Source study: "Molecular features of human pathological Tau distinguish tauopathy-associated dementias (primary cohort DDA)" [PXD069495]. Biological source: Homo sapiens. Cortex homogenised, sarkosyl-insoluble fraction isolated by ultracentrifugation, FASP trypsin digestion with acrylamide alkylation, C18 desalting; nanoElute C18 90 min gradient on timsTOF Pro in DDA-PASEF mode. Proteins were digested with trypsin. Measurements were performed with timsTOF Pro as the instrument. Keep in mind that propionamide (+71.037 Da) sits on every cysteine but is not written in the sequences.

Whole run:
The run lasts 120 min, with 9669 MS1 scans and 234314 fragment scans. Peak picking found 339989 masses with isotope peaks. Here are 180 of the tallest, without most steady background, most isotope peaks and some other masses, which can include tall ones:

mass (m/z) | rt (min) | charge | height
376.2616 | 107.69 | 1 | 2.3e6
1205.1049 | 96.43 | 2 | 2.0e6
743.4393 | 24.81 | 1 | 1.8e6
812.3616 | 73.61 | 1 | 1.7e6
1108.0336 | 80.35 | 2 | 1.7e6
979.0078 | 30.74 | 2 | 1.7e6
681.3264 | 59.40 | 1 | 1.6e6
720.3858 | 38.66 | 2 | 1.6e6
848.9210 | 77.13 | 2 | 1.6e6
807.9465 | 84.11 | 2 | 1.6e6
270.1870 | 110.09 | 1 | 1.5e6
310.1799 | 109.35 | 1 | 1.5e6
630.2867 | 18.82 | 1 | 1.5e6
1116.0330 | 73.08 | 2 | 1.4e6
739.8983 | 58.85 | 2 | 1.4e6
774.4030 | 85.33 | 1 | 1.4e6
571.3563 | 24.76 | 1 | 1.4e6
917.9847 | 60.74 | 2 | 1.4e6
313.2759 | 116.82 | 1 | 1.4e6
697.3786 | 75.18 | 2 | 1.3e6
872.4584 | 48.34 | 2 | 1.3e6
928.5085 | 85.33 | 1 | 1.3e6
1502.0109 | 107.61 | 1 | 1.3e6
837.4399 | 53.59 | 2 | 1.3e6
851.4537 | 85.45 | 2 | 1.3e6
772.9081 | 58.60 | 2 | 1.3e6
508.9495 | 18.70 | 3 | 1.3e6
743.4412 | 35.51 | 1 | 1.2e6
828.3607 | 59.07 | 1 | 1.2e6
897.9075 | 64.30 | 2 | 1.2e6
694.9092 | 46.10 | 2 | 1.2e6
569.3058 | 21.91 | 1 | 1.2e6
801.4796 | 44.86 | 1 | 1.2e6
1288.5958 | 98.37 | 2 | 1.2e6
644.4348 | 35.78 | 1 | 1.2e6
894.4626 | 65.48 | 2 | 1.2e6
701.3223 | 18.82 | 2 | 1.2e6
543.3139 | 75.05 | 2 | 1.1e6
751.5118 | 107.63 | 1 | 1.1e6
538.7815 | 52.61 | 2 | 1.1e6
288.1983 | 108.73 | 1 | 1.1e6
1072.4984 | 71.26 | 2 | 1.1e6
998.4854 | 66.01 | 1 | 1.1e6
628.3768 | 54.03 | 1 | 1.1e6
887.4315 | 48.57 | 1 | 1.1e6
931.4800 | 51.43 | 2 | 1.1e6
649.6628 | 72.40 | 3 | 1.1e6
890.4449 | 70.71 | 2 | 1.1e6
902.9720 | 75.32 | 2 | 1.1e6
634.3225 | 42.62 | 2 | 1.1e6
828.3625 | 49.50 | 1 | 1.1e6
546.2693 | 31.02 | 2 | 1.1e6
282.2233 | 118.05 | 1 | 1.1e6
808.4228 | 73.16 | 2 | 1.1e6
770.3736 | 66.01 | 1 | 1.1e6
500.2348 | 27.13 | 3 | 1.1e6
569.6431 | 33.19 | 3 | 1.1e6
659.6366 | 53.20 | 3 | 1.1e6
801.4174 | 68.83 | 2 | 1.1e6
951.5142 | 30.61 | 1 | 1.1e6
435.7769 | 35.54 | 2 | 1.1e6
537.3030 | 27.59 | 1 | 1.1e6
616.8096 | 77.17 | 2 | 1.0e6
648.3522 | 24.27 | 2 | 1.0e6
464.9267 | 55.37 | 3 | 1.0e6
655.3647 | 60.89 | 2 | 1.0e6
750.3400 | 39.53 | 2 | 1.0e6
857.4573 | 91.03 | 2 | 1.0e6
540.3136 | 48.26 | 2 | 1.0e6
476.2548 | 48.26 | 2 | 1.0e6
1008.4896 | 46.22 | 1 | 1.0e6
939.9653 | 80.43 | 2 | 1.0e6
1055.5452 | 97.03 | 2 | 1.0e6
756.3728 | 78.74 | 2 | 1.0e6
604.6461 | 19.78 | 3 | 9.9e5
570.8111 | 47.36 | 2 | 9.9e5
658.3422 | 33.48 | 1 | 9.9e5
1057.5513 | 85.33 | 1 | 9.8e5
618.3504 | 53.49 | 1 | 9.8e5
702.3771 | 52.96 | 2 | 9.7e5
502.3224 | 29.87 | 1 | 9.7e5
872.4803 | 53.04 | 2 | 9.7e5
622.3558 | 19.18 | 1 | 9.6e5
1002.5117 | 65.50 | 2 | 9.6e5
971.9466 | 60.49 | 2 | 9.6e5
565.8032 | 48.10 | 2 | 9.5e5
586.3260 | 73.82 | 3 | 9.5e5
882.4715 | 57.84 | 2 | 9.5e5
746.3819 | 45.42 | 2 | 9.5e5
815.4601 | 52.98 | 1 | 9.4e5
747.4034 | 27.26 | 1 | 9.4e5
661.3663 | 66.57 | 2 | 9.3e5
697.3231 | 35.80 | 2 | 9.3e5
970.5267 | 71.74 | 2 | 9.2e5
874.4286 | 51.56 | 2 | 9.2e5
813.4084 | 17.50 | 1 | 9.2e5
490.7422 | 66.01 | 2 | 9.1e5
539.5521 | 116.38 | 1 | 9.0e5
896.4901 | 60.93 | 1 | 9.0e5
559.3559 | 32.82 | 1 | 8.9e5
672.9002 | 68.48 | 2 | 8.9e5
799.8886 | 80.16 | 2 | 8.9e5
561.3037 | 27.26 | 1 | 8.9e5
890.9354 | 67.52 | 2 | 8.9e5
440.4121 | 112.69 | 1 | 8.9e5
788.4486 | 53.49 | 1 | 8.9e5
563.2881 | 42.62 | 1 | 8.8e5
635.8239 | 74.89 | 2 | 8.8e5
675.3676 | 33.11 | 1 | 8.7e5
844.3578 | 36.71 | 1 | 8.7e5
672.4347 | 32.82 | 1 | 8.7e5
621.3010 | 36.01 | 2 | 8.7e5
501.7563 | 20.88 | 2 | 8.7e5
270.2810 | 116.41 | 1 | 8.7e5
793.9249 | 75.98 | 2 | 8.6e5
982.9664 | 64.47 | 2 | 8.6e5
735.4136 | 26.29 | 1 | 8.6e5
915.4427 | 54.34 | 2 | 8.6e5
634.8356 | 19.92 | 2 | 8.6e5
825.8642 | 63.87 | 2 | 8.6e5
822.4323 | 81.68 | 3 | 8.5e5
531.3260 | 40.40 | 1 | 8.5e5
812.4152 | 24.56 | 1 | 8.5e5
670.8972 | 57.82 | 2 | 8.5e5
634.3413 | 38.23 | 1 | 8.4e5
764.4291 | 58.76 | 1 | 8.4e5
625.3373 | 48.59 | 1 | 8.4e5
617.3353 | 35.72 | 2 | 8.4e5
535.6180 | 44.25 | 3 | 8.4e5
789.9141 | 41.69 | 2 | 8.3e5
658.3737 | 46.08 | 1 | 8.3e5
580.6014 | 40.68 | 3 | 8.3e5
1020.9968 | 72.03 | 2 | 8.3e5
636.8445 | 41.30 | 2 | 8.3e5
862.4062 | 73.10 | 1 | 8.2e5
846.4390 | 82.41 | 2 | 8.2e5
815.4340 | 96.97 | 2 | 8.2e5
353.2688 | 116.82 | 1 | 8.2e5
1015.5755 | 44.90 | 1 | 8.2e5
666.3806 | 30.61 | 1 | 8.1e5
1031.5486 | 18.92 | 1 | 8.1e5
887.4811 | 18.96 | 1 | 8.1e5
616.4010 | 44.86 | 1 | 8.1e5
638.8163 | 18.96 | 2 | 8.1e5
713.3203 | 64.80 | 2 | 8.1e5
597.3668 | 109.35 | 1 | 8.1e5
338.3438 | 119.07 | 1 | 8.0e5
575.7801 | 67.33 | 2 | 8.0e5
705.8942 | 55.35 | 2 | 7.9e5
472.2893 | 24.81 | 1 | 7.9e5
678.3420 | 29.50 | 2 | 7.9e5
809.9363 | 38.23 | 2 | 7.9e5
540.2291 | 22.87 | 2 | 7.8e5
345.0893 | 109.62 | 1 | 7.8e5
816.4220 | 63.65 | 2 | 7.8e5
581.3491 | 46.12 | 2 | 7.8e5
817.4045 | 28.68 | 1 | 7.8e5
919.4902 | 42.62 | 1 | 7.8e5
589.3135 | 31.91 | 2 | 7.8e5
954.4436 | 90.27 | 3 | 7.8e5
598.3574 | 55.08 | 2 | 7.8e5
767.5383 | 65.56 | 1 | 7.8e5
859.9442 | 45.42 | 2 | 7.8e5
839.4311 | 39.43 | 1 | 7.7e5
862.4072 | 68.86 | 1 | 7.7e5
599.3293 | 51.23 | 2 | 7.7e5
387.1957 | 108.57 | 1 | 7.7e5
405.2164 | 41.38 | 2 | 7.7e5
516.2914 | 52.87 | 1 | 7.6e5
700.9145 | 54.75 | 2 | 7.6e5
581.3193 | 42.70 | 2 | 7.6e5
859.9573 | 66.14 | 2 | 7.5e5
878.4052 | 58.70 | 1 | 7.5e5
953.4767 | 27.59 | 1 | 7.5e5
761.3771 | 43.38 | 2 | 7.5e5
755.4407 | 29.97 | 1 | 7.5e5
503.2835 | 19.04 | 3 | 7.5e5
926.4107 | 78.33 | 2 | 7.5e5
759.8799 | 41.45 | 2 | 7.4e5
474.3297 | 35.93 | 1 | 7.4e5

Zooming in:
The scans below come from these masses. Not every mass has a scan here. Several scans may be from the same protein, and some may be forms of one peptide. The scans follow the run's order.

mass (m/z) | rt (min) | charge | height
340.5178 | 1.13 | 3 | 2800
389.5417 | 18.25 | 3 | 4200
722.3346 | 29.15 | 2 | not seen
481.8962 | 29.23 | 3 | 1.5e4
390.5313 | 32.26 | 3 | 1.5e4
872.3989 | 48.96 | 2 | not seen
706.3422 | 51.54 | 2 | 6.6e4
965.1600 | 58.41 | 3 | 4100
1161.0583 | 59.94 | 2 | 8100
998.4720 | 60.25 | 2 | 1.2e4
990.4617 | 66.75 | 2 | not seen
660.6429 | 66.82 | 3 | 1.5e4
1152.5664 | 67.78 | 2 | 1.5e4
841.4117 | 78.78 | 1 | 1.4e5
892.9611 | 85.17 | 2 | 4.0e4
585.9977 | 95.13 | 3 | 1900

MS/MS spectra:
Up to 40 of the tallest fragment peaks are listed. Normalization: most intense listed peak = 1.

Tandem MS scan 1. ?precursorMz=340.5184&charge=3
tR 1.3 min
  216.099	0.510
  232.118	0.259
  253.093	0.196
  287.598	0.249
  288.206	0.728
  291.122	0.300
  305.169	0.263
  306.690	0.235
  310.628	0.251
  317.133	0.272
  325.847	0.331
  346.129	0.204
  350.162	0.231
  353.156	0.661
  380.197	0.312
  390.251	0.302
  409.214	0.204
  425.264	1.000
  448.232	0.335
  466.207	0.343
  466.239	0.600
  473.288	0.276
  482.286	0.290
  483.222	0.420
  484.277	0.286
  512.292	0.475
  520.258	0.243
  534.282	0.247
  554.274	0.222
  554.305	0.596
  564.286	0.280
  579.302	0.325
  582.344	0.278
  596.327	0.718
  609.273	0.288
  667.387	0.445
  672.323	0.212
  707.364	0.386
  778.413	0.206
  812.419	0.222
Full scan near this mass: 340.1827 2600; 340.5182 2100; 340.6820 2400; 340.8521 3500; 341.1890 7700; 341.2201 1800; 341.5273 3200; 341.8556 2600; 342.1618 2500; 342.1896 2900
Peak annotations: 288.206: y2 | 425.264: y3 | 554.305: y4 | 667.387: y5 | 353.156: b3 | 466.239: b4 | 448.232: b4-H2O
Putative peptide: HNTLEHLR
How sure: good

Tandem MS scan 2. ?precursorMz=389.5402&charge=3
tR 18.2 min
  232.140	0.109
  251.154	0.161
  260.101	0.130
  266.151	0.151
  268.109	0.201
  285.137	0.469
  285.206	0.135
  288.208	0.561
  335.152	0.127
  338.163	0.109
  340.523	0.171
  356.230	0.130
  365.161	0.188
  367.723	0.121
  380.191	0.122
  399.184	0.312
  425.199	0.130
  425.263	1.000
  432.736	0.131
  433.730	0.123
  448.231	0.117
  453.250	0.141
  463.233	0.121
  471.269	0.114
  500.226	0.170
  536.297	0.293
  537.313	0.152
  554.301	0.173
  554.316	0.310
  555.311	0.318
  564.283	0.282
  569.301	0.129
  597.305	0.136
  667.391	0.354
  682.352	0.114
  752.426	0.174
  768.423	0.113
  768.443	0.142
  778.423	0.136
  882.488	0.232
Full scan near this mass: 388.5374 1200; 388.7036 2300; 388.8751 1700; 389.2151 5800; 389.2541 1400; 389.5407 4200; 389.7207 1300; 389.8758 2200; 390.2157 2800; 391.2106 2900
Compared with scan 1, this peptide measures about 147.07 Da heavier. Shared peaks include that scan's y2, y3, y4 and y5. Shifted by that mass: that scan's b3 to 500.226 (b4 here).
Peak annotations: 288.208: y2 | 425.263: y3 | 554.301: y4 | 667.391: y5 | 768.443: y6 | 882.488: y7 | 340.523: y8³⁺ | 285.137: b2 | 399.184: b3 | 500.226: b4 | 536.297: y4-H2O | 432.736: y7-H2O²⁺ | 251.154: int. HL
Putative peptide: FHNTLEHLR
How sure: firm

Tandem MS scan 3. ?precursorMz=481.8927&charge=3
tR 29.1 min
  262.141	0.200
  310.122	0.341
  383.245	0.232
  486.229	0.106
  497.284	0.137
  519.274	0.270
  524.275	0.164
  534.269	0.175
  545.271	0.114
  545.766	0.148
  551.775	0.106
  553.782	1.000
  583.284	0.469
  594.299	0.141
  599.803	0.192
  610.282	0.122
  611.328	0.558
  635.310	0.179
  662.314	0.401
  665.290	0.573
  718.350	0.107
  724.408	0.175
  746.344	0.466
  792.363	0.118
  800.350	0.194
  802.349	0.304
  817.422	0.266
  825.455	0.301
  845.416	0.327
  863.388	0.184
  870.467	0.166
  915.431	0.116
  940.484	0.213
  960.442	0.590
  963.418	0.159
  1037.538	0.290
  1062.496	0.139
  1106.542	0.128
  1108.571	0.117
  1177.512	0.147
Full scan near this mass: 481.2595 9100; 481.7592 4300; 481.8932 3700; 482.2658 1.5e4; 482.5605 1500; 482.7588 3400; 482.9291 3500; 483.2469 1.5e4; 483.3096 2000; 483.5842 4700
Peak annotations: 262.141: y2 | 524.275: y4 | 1106.542: y9 | 553.782: y9²⁺ | 635.310: y10²⁺ | 545.271: y9-NH3²⁺ | 310.122: a2 | 486.229: int. DRVD | 534.269: int. RVDY | 583.284: int. PDRVD
Putative peptide: CYPDRVDYVDK
How sure: good

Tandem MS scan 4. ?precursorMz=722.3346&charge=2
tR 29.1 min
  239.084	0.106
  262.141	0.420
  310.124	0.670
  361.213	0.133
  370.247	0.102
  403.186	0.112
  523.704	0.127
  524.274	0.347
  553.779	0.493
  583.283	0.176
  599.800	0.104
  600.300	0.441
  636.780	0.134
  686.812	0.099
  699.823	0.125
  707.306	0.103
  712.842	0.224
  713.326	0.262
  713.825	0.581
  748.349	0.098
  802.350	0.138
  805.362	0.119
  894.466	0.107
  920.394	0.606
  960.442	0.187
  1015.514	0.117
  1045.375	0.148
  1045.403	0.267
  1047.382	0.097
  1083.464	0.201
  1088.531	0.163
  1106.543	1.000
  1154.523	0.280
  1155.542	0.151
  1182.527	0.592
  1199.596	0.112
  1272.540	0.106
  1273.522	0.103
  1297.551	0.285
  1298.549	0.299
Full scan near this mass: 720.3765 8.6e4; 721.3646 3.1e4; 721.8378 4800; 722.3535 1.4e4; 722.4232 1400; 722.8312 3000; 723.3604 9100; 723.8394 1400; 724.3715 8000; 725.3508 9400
The same neutral mass as scan 3, at another charge and at about the same time. Recurring here: that scan's y2, y4, y9 and y9²⁺.
Peak annotations: 262.141: y2 | 361.213: y3 | 524.274: y4 | 894.466: y7 | 1106.543: y9 | 553.779: y9²⁺ | 805.362: b6 | 403.186: b6²⁺ | 920.394: b7 | 1083.464: b8 | 1182.527: b9 | 1297.551: b10 | 1088.531: y9-H2O | 310.124: a2 | 713.326: precursor-H2O²⁺ | 713.825: precursor-NH3²⁺ | 583.283: int. PDRVD | 1298.549: b10 iso1
Putative peptide: CYPDRVDYVDK
How sure: firm

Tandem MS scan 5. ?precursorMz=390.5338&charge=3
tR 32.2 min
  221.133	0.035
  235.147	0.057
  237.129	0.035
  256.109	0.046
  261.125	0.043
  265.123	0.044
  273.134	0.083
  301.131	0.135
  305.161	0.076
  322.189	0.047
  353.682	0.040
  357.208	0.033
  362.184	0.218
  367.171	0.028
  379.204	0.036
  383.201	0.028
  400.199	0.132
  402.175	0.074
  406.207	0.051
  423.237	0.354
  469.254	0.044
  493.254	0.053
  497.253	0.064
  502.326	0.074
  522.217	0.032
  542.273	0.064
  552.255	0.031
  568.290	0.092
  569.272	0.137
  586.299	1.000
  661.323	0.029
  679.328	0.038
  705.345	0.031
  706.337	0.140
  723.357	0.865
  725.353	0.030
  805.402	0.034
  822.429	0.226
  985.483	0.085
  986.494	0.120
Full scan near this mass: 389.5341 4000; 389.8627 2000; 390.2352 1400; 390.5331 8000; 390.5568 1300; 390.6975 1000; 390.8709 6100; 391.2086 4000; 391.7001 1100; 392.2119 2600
Peak annotations: 322.189: y2 | 423.237: y3 | 586.299: y4 | 723.357: y5 | 362.184: y5²⁺ | 822.429: y6 | 985.483: y7 | 493.254: y7²⁺ | 305.161: y2-NH3 | 406.207: y3-NH3 | 568.290: y4-H2O | 569.272: y4-NH3 | 705.345: y5-H2O | 706.337: y5-NH3 | 805.402: y6-NH3 | 261.125: int. PY | 273.134: int. HY-CO | 301.131: int. HY | 400.199: int. YVH | 497.253: int. PYVH
Putative peptide: SPYVHYTFR
How sure: firm

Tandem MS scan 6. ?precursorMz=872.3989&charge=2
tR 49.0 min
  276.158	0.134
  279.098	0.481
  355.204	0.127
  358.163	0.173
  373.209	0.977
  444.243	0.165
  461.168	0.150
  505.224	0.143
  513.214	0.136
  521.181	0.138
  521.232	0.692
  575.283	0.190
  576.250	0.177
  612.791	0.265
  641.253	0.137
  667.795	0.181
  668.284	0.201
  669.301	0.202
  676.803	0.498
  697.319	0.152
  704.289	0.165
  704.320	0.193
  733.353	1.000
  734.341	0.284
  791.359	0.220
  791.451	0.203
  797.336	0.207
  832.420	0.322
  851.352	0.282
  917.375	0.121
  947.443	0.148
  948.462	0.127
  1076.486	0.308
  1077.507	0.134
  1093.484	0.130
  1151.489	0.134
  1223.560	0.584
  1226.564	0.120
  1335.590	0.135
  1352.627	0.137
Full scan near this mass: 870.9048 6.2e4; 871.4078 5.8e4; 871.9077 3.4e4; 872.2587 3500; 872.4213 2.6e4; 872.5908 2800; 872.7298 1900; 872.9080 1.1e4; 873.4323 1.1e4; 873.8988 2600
Peak annotations: 276.158: y2 | 373.209: y3 | 444.243: y4 | 575.283: y5 | 704.320: y6 | 832.420: y7 | 947.443: y8 | 1076.486: y9 | 1223.560: y10 | 1352.627: y11 | 676.803: y11²⁺ | 733.353: y12²⁺ | 279.098: b2 | 521.232: b4 | 668.284: b5 | 797.336: b6 | 355.204: y3-H2O | 1335.590: y11-NH3 | 667.795: y11-H2O²⁺ | 1151.489: b9-H2O | 576.250: b9-H2O²⁺ | 358.163: int. DIE | 505.224: int. DIEF
Putative peptide: YDIEFEDKEMAPEK
How sure: firm

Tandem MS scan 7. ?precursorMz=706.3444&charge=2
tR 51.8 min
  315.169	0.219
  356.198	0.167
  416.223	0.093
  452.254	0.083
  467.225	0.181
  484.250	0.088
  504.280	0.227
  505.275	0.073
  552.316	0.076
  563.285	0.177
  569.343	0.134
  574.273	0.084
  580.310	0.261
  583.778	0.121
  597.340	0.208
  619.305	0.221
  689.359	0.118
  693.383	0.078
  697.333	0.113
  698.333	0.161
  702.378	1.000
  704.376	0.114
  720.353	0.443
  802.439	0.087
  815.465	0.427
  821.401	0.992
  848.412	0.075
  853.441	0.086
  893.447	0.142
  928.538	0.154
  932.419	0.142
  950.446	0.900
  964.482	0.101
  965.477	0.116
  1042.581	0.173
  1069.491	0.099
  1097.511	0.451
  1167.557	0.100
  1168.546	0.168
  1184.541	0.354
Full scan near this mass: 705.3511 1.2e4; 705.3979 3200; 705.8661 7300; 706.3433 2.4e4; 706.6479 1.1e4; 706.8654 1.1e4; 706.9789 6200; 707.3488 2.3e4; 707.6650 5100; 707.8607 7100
Peak annotations: 504.280: y4 | 619.305: y5 | 720.353: y6 | 821.401: y7 | 950.446: y8 | 1097.511: y9 | 1184.541: y10 | 315.169: b4 | 697.333: precursor-H2O²⁺
Putative peptide: GGLSFETTDESLR
How sure: firm

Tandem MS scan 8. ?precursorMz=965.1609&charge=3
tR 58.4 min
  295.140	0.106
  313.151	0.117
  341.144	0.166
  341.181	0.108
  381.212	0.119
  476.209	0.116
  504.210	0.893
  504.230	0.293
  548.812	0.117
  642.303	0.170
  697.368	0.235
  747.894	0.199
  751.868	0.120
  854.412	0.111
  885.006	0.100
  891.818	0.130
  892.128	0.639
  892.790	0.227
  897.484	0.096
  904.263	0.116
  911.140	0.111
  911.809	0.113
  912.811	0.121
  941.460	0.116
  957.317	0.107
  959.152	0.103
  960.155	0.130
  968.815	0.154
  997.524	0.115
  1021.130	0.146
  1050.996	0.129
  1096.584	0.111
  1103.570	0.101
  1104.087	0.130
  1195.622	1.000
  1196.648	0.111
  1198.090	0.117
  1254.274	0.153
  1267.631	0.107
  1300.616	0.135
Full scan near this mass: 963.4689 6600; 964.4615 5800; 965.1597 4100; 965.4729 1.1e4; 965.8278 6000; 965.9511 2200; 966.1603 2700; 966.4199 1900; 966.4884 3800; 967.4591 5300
Peak annotations: 1096.584: y10 | 548.812: y10²⁺ | 697.368: y13²⁺ | 747.894: y14²⁺ | 897.484: y17²⁺ | 1103.570: y21²⁺ | 1195.622: y23²⁺ | 504.210: b5 | 1300.616: b13 | 476.209: a5 | 959.152: precursor-H2O³⁺ | 341.144: int. GPGE | 381.212: int. PSPV
Putative peptide: YGPGEPSPVSETVVTPEAAPEKNPVDVK
How sure: good

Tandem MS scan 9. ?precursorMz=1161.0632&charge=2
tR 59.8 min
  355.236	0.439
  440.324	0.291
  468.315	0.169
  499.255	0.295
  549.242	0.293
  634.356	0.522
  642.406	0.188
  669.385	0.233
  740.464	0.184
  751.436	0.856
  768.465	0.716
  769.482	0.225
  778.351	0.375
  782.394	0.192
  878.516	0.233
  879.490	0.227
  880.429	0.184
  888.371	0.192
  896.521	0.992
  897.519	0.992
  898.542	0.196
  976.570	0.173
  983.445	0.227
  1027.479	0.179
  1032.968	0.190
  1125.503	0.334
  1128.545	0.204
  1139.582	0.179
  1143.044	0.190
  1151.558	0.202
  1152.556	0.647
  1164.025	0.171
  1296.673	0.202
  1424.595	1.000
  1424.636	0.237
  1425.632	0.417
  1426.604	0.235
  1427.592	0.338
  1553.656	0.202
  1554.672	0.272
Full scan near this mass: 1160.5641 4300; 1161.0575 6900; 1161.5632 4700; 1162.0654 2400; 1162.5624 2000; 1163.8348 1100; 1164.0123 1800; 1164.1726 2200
Peak annotations: 549.242: y4 | 778.351: y6 | 1125.503: y9 | 1424.595: y12 | 983.445: y17²⁺ | 355.236: b4 | 468.315: b5 | 669.385: b7 | 768.465: b8 | 896.521: b9 | 1296.673: b13 | 751.436: b8-NH3 | 878.516: b9-H2O | 879.490: b9-NH3 | 440.324: a5 | 740.464: a8 | 1151.558: precursor-H2O²⁺ | 897.519: b9 iso1
Putative peptide: GALILSNVQPSDTM[Oxidation]VTQCEAR picked at isotope +1
How sure: tentative
Other candidates: GALILSNVQ[Deamidated]PSDTM[Oxidation]VTQCEAR, speculative

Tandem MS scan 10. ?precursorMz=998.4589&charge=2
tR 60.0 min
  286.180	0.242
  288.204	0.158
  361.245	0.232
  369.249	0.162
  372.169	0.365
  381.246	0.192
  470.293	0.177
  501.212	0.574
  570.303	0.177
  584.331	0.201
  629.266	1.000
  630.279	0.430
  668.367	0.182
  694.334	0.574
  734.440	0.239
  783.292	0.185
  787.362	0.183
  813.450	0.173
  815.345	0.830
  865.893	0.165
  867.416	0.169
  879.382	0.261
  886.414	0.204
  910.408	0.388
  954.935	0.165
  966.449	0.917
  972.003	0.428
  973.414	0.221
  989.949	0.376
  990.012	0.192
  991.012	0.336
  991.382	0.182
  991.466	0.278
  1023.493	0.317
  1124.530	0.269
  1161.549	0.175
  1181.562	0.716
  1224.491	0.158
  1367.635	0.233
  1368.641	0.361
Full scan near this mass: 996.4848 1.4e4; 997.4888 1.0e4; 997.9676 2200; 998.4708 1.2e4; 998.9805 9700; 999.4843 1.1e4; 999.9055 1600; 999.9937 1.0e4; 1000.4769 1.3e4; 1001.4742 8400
Peak annotations: 694.334: y5 | 910.408: y7 | 1023.493: y8 | 1124.530: y9 | 1181.562: y10 | 1367.635: y11 | 886.414: y14²⁺ | 954.935: y15²⁺ | 372.169: b3 | 501.212: b4 | 629.266: b5 | 815.345: b6 | 973.414: b8 | 966.449: precursor-CH4SO²⁺ | 989.949: precursor-NH3²⁺ | 1368.641: y11 iso1
Putative peptide: SHFEQWGTLTDCVVM[Oxidation]R
How sure: firm

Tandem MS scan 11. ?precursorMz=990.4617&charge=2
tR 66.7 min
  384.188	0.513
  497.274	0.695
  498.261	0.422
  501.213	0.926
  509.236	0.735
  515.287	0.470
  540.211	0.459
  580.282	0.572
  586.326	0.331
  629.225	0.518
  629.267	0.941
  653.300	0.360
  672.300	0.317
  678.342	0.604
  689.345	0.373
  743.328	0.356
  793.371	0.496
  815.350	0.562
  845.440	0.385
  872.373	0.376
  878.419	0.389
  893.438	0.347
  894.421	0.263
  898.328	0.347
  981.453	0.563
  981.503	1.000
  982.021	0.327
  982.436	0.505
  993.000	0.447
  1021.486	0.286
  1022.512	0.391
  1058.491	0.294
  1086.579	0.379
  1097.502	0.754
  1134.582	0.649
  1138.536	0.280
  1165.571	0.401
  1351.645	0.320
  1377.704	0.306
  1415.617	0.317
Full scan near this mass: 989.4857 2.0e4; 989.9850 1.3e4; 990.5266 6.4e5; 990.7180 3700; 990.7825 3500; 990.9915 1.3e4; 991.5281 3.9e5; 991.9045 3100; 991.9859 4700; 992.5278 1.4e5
Relative to scan 10, the neutral mass is about 15.99 Da lighter. The peaks in common include that scan's b4, b5 and b6. Moved by the same mass, divided by the ion's charge: that scan's y5 to 678.342, y7 to 894.421, y10 to 1165.571, y11 to 1351.645, y14²⁺ to 878.419.
Peak annotations: 678.342: y5 | 793.371: y6 | 894.421: y7 | 1165.571: y10 | 1351.645: y11 | 878.419: y14²⁺ | 501.213: b4 | 629.267: b5 | 815.350: b6 | 872.373: b7 | 981.453: precursor-H2O²⁺
Putative peptide: SHFEQWGTLTDCVVMR
How sure: firm
Probably co-isolated: QVSSLSSGVIQEALATNM[Oxidation]K, charge 2, m/z 990.01; its peaks: 509.236: y4 | 515.287: b5 | 580.282: y5 | 689.345: b7 | 845.440: b9 | 893.438: y8 | 1086.579: b11 | 1134.582: y10 | 1377.704: y13

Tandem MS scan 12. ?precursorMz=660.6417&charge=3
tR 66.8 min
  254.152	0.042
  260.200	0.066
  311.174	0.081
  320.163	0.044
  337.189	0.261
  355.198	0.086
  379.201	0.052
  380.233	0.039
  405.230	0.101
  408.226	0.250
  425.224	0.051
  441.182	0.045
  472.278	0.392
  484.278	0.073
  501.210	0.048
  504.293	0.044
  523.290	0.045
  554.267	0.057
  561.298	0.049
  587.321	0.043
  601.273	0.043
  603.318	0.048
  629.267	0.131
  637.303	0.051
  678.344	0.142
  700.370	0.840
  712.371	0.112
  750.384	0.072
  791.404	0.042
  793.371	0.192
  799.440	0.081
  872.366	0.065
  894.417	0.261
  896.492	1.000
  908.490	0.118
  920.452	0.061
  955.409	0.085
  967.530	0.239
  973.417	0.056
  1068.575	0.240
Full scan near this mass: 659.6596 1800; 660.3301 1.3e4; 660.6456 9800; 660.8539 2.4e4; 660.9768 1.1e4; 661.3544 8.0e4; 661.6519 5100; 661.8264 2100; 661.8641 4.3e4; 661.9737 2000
The same neutral mass as scan 11, at another charge and at about the same time. Shared peaks include scan 11's b4, b5, b7, y5, y6 and y7.
Peak annotations: 405.230: y3 | 504.293: y4 | 678.344: y5 | 793.371: y6 | 894.417: y7 | 501.210: b4 | 629.267: b5 | 872.366: b7 | 973.417: b8 | 955.409: b8-H2O | 601.273: a5
Putative peptide: SHFEQWGTLTDCVVMR
How sure: firm

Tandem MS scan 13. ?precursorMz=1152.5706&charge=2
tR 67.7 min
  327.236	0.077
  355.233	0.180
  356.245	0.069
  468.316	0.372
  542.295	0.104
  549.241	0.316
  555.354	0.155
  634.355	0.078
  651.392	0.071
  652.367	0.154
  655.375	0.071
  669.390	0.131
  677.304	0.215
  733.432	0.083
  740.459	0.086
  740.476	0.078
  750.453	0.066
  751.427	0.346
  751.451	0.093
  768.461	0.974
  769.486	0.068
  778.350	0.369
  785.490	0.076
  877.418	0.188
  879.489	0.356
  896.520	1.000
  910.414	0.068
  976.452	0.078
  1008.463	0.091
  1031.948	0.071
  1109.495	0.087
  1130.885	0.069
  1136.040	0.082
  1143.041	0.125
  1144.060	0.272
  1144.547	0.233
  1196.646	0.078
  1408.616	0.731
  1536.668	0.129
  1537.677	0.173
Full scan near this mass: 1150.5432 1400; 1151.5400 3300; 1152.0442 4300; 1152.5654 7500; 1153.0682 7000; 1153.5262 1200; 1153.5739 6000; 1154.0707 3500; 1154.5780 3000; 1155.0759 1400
Peak annotations: 549.241: y4 | 677.304: y5 | 778.350: y6 | 877.418: y7 | 1008.463: y8 | 1109.495: y9 | 1408.616: y12 | 1536.668: y13 | 355.233: b4 | 468.316: b5 | 555.354: b6 | 669.390: b7 | 768.461: b8 | 896.520: b9 | 910.414: y16-NH3²⁺ | 651.392: b7-H2O | 652.367: b7-NH3 | 750.453: b8-H2O | 751.427: b8-NH3 | 879.489: b9-NH3 | 327.236: a4 | 1144.060: precursor-NH3²⁺ | 1537.677: y13 iso1
Putative peptide: GALILSNVQPSDTMVTQCEAR
How sure: firm

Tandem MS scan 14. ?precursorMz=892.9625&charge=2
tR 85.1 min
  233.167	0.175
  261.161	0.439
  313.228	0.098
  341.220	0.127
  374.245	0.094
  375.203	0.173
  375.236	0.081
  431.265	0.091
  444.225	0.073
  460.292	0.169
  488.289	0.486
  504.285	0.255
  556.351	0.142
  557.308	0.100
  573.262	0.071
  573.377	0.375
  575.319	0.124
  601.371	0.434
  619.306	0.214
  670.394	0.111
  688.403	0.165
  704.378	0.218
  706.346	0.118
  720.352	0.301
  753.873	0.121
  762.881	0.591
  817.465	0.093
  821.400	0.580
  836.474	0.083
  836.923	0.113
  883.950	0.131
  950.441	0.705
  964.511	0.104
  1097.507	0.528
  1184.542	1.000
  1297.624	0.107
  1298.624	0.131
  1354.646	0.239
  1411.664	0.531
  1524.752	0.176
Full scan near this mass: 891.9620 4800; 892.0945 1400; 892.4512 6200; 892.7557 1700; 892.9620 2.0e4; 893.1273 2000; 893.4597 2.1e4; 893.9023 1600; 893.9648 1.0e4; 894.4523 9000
Relative to scan 7, the neutral mass is about 373.24 Da heavier. Recurring here: scan 7's y4, y5, y6, y7, y8, y9 and y10. Shifted by that mass: that scan's b4 to 688.403 (b7 here).
Peak annotations: 375.236: y3 | 504.285: y4 | 619.306: y5 | 720.352: y6 | 821.400: y7 | 950.441: y8 | 1097.507: y9 | 1184.542: y10 | 1297.624: y11 | 1354.646: y12 | 1411.664: y13 | 706.346: y13²⁺ | 1524.752: y14 | 762.881: y14²⁺ | 261.161: b2 | 374.245: b3 | 431.265: b4 | 488.289: b5 | 601.371: b6 | 688.403: b7 | 964.511: b9 | 753.873: y14-H2O²⁺ | 670.394: b7-H2O | 817.465: b8-H2O | 233.167: a2 | 460.292: a5 | 573.377: a6 | 883.950: precursor-H2O²⁺ | 341.220: int. IGGL | 375.203: int. FIGG | 1298.624: y11 iso1
Putative peptide: LFIGGLSFETTDESLR
How sure: firm

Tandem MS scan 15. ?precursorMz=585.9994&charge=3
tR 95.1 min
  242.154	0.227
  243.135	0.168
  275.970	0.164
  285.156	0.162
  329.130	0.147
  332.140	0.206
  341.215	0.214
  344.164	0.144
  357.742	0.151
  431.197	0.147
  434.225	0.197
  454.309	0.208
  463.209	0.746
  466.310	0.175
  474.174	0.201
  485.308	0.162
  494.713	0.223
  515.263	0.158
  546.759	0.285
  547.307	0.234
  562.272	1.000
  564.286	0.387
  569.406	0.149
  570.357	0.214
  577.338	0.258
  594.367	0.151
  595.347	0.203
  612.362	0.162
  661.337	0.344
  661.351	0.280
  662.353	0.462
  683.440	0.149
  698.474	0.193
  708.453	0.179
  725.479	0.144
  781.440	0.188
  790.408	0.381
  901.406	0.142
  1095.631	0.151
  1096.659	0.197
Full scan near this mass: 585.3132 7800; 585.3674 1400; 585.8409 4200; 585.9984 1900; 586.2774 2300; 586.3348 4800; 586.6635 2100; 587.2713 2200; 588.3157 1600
Peak annotations: 463.209: y3 | 562.272: y4 | 661.351: y5 | 242.154: b2 | 341.215: b3 | 454.309: b4 | 612.362: b6 | 1095.631: b10 | 332.140: y2-NH3 | 901.406: y7-NH3 | 564.286: y9-NH3²⁺ | 594.367: b6-H2O | 595.347: b6-NH3 | 243.135: int. LE
Putative peptide: QIVLTGILEQVVNCR
How sure: firm

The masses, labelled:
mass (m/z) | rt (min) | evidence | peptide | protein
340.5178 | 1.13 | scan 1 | HNTLEHLR | VPS35
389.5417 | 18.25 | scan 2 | FHNTLEHLR | VPS35
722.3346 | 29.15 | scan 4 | CYPDRVDYVDK | VPS35
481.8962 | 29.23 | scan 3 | CYPDRVDYVDK | VPS35
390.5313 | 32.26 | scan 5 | SPYVHYTFR | L1CAM
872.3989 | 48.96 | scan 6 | YDIEFEDKEMAPEK | L1CAM
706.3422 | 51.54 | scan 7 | GGLSFETTDESLR | HNRNPA1 (or a close relative)
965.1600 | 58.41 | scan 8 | YGPGEPSPVSETVVTPEAAPEKNPVDVK | L1CAM
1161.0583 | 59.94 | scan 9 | GALILSNVQPSDTM[Oxidation]VTQCEAR picked at isotope +1 (uncertain) | L1CAM
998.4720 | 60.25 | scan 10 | SHFEQWGTLTDCVVM[Oxidation]R | HNRNPA1 (or a close relative)
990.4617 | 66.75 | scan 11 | SHFEQWGTLTDCVVMR | HNRNPA1 (or a close relative)
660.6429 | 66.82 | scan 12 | SHFEQWGTLTDCVVMR | HNRNPA1 (or a close relative)
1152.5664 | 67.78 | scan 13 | GALILSNVQPSDTMVTQCEAR | L1CAM
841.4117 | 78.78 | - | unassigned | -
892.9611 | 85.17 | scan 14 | LFIGGLSFETTDESLR | HNRNPA1 (or a close relative)
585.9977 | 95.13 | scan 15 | QIVLTGILEQVVNCR | VPS35

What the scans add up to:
- Scans 1, 2, 3, 4 and 15: 4 peptides of Vacuolar protein sorting-associated protein 35 (VPS35, Q96QK1). These scans cover residues 240-254, 361-371 and 770-778 of its 796 residues.
- Scans 5, 6, 8, 9 and 13: 4 peptides of Neural cell adhesion molecule L1 (L1CAM, P32004). These scans cover residues 387-407, 648-661, 680-688 and 695-722 of its 1257 residues.
- Scans 7, 10, 11, 12 and 14: 3 peptides of Heterogeneous nuclear ribonucleoprotein A1 (HNRNPA1, P09651). These scans cover residues 16-47 of its 372 residues. Each could also come from a close relative.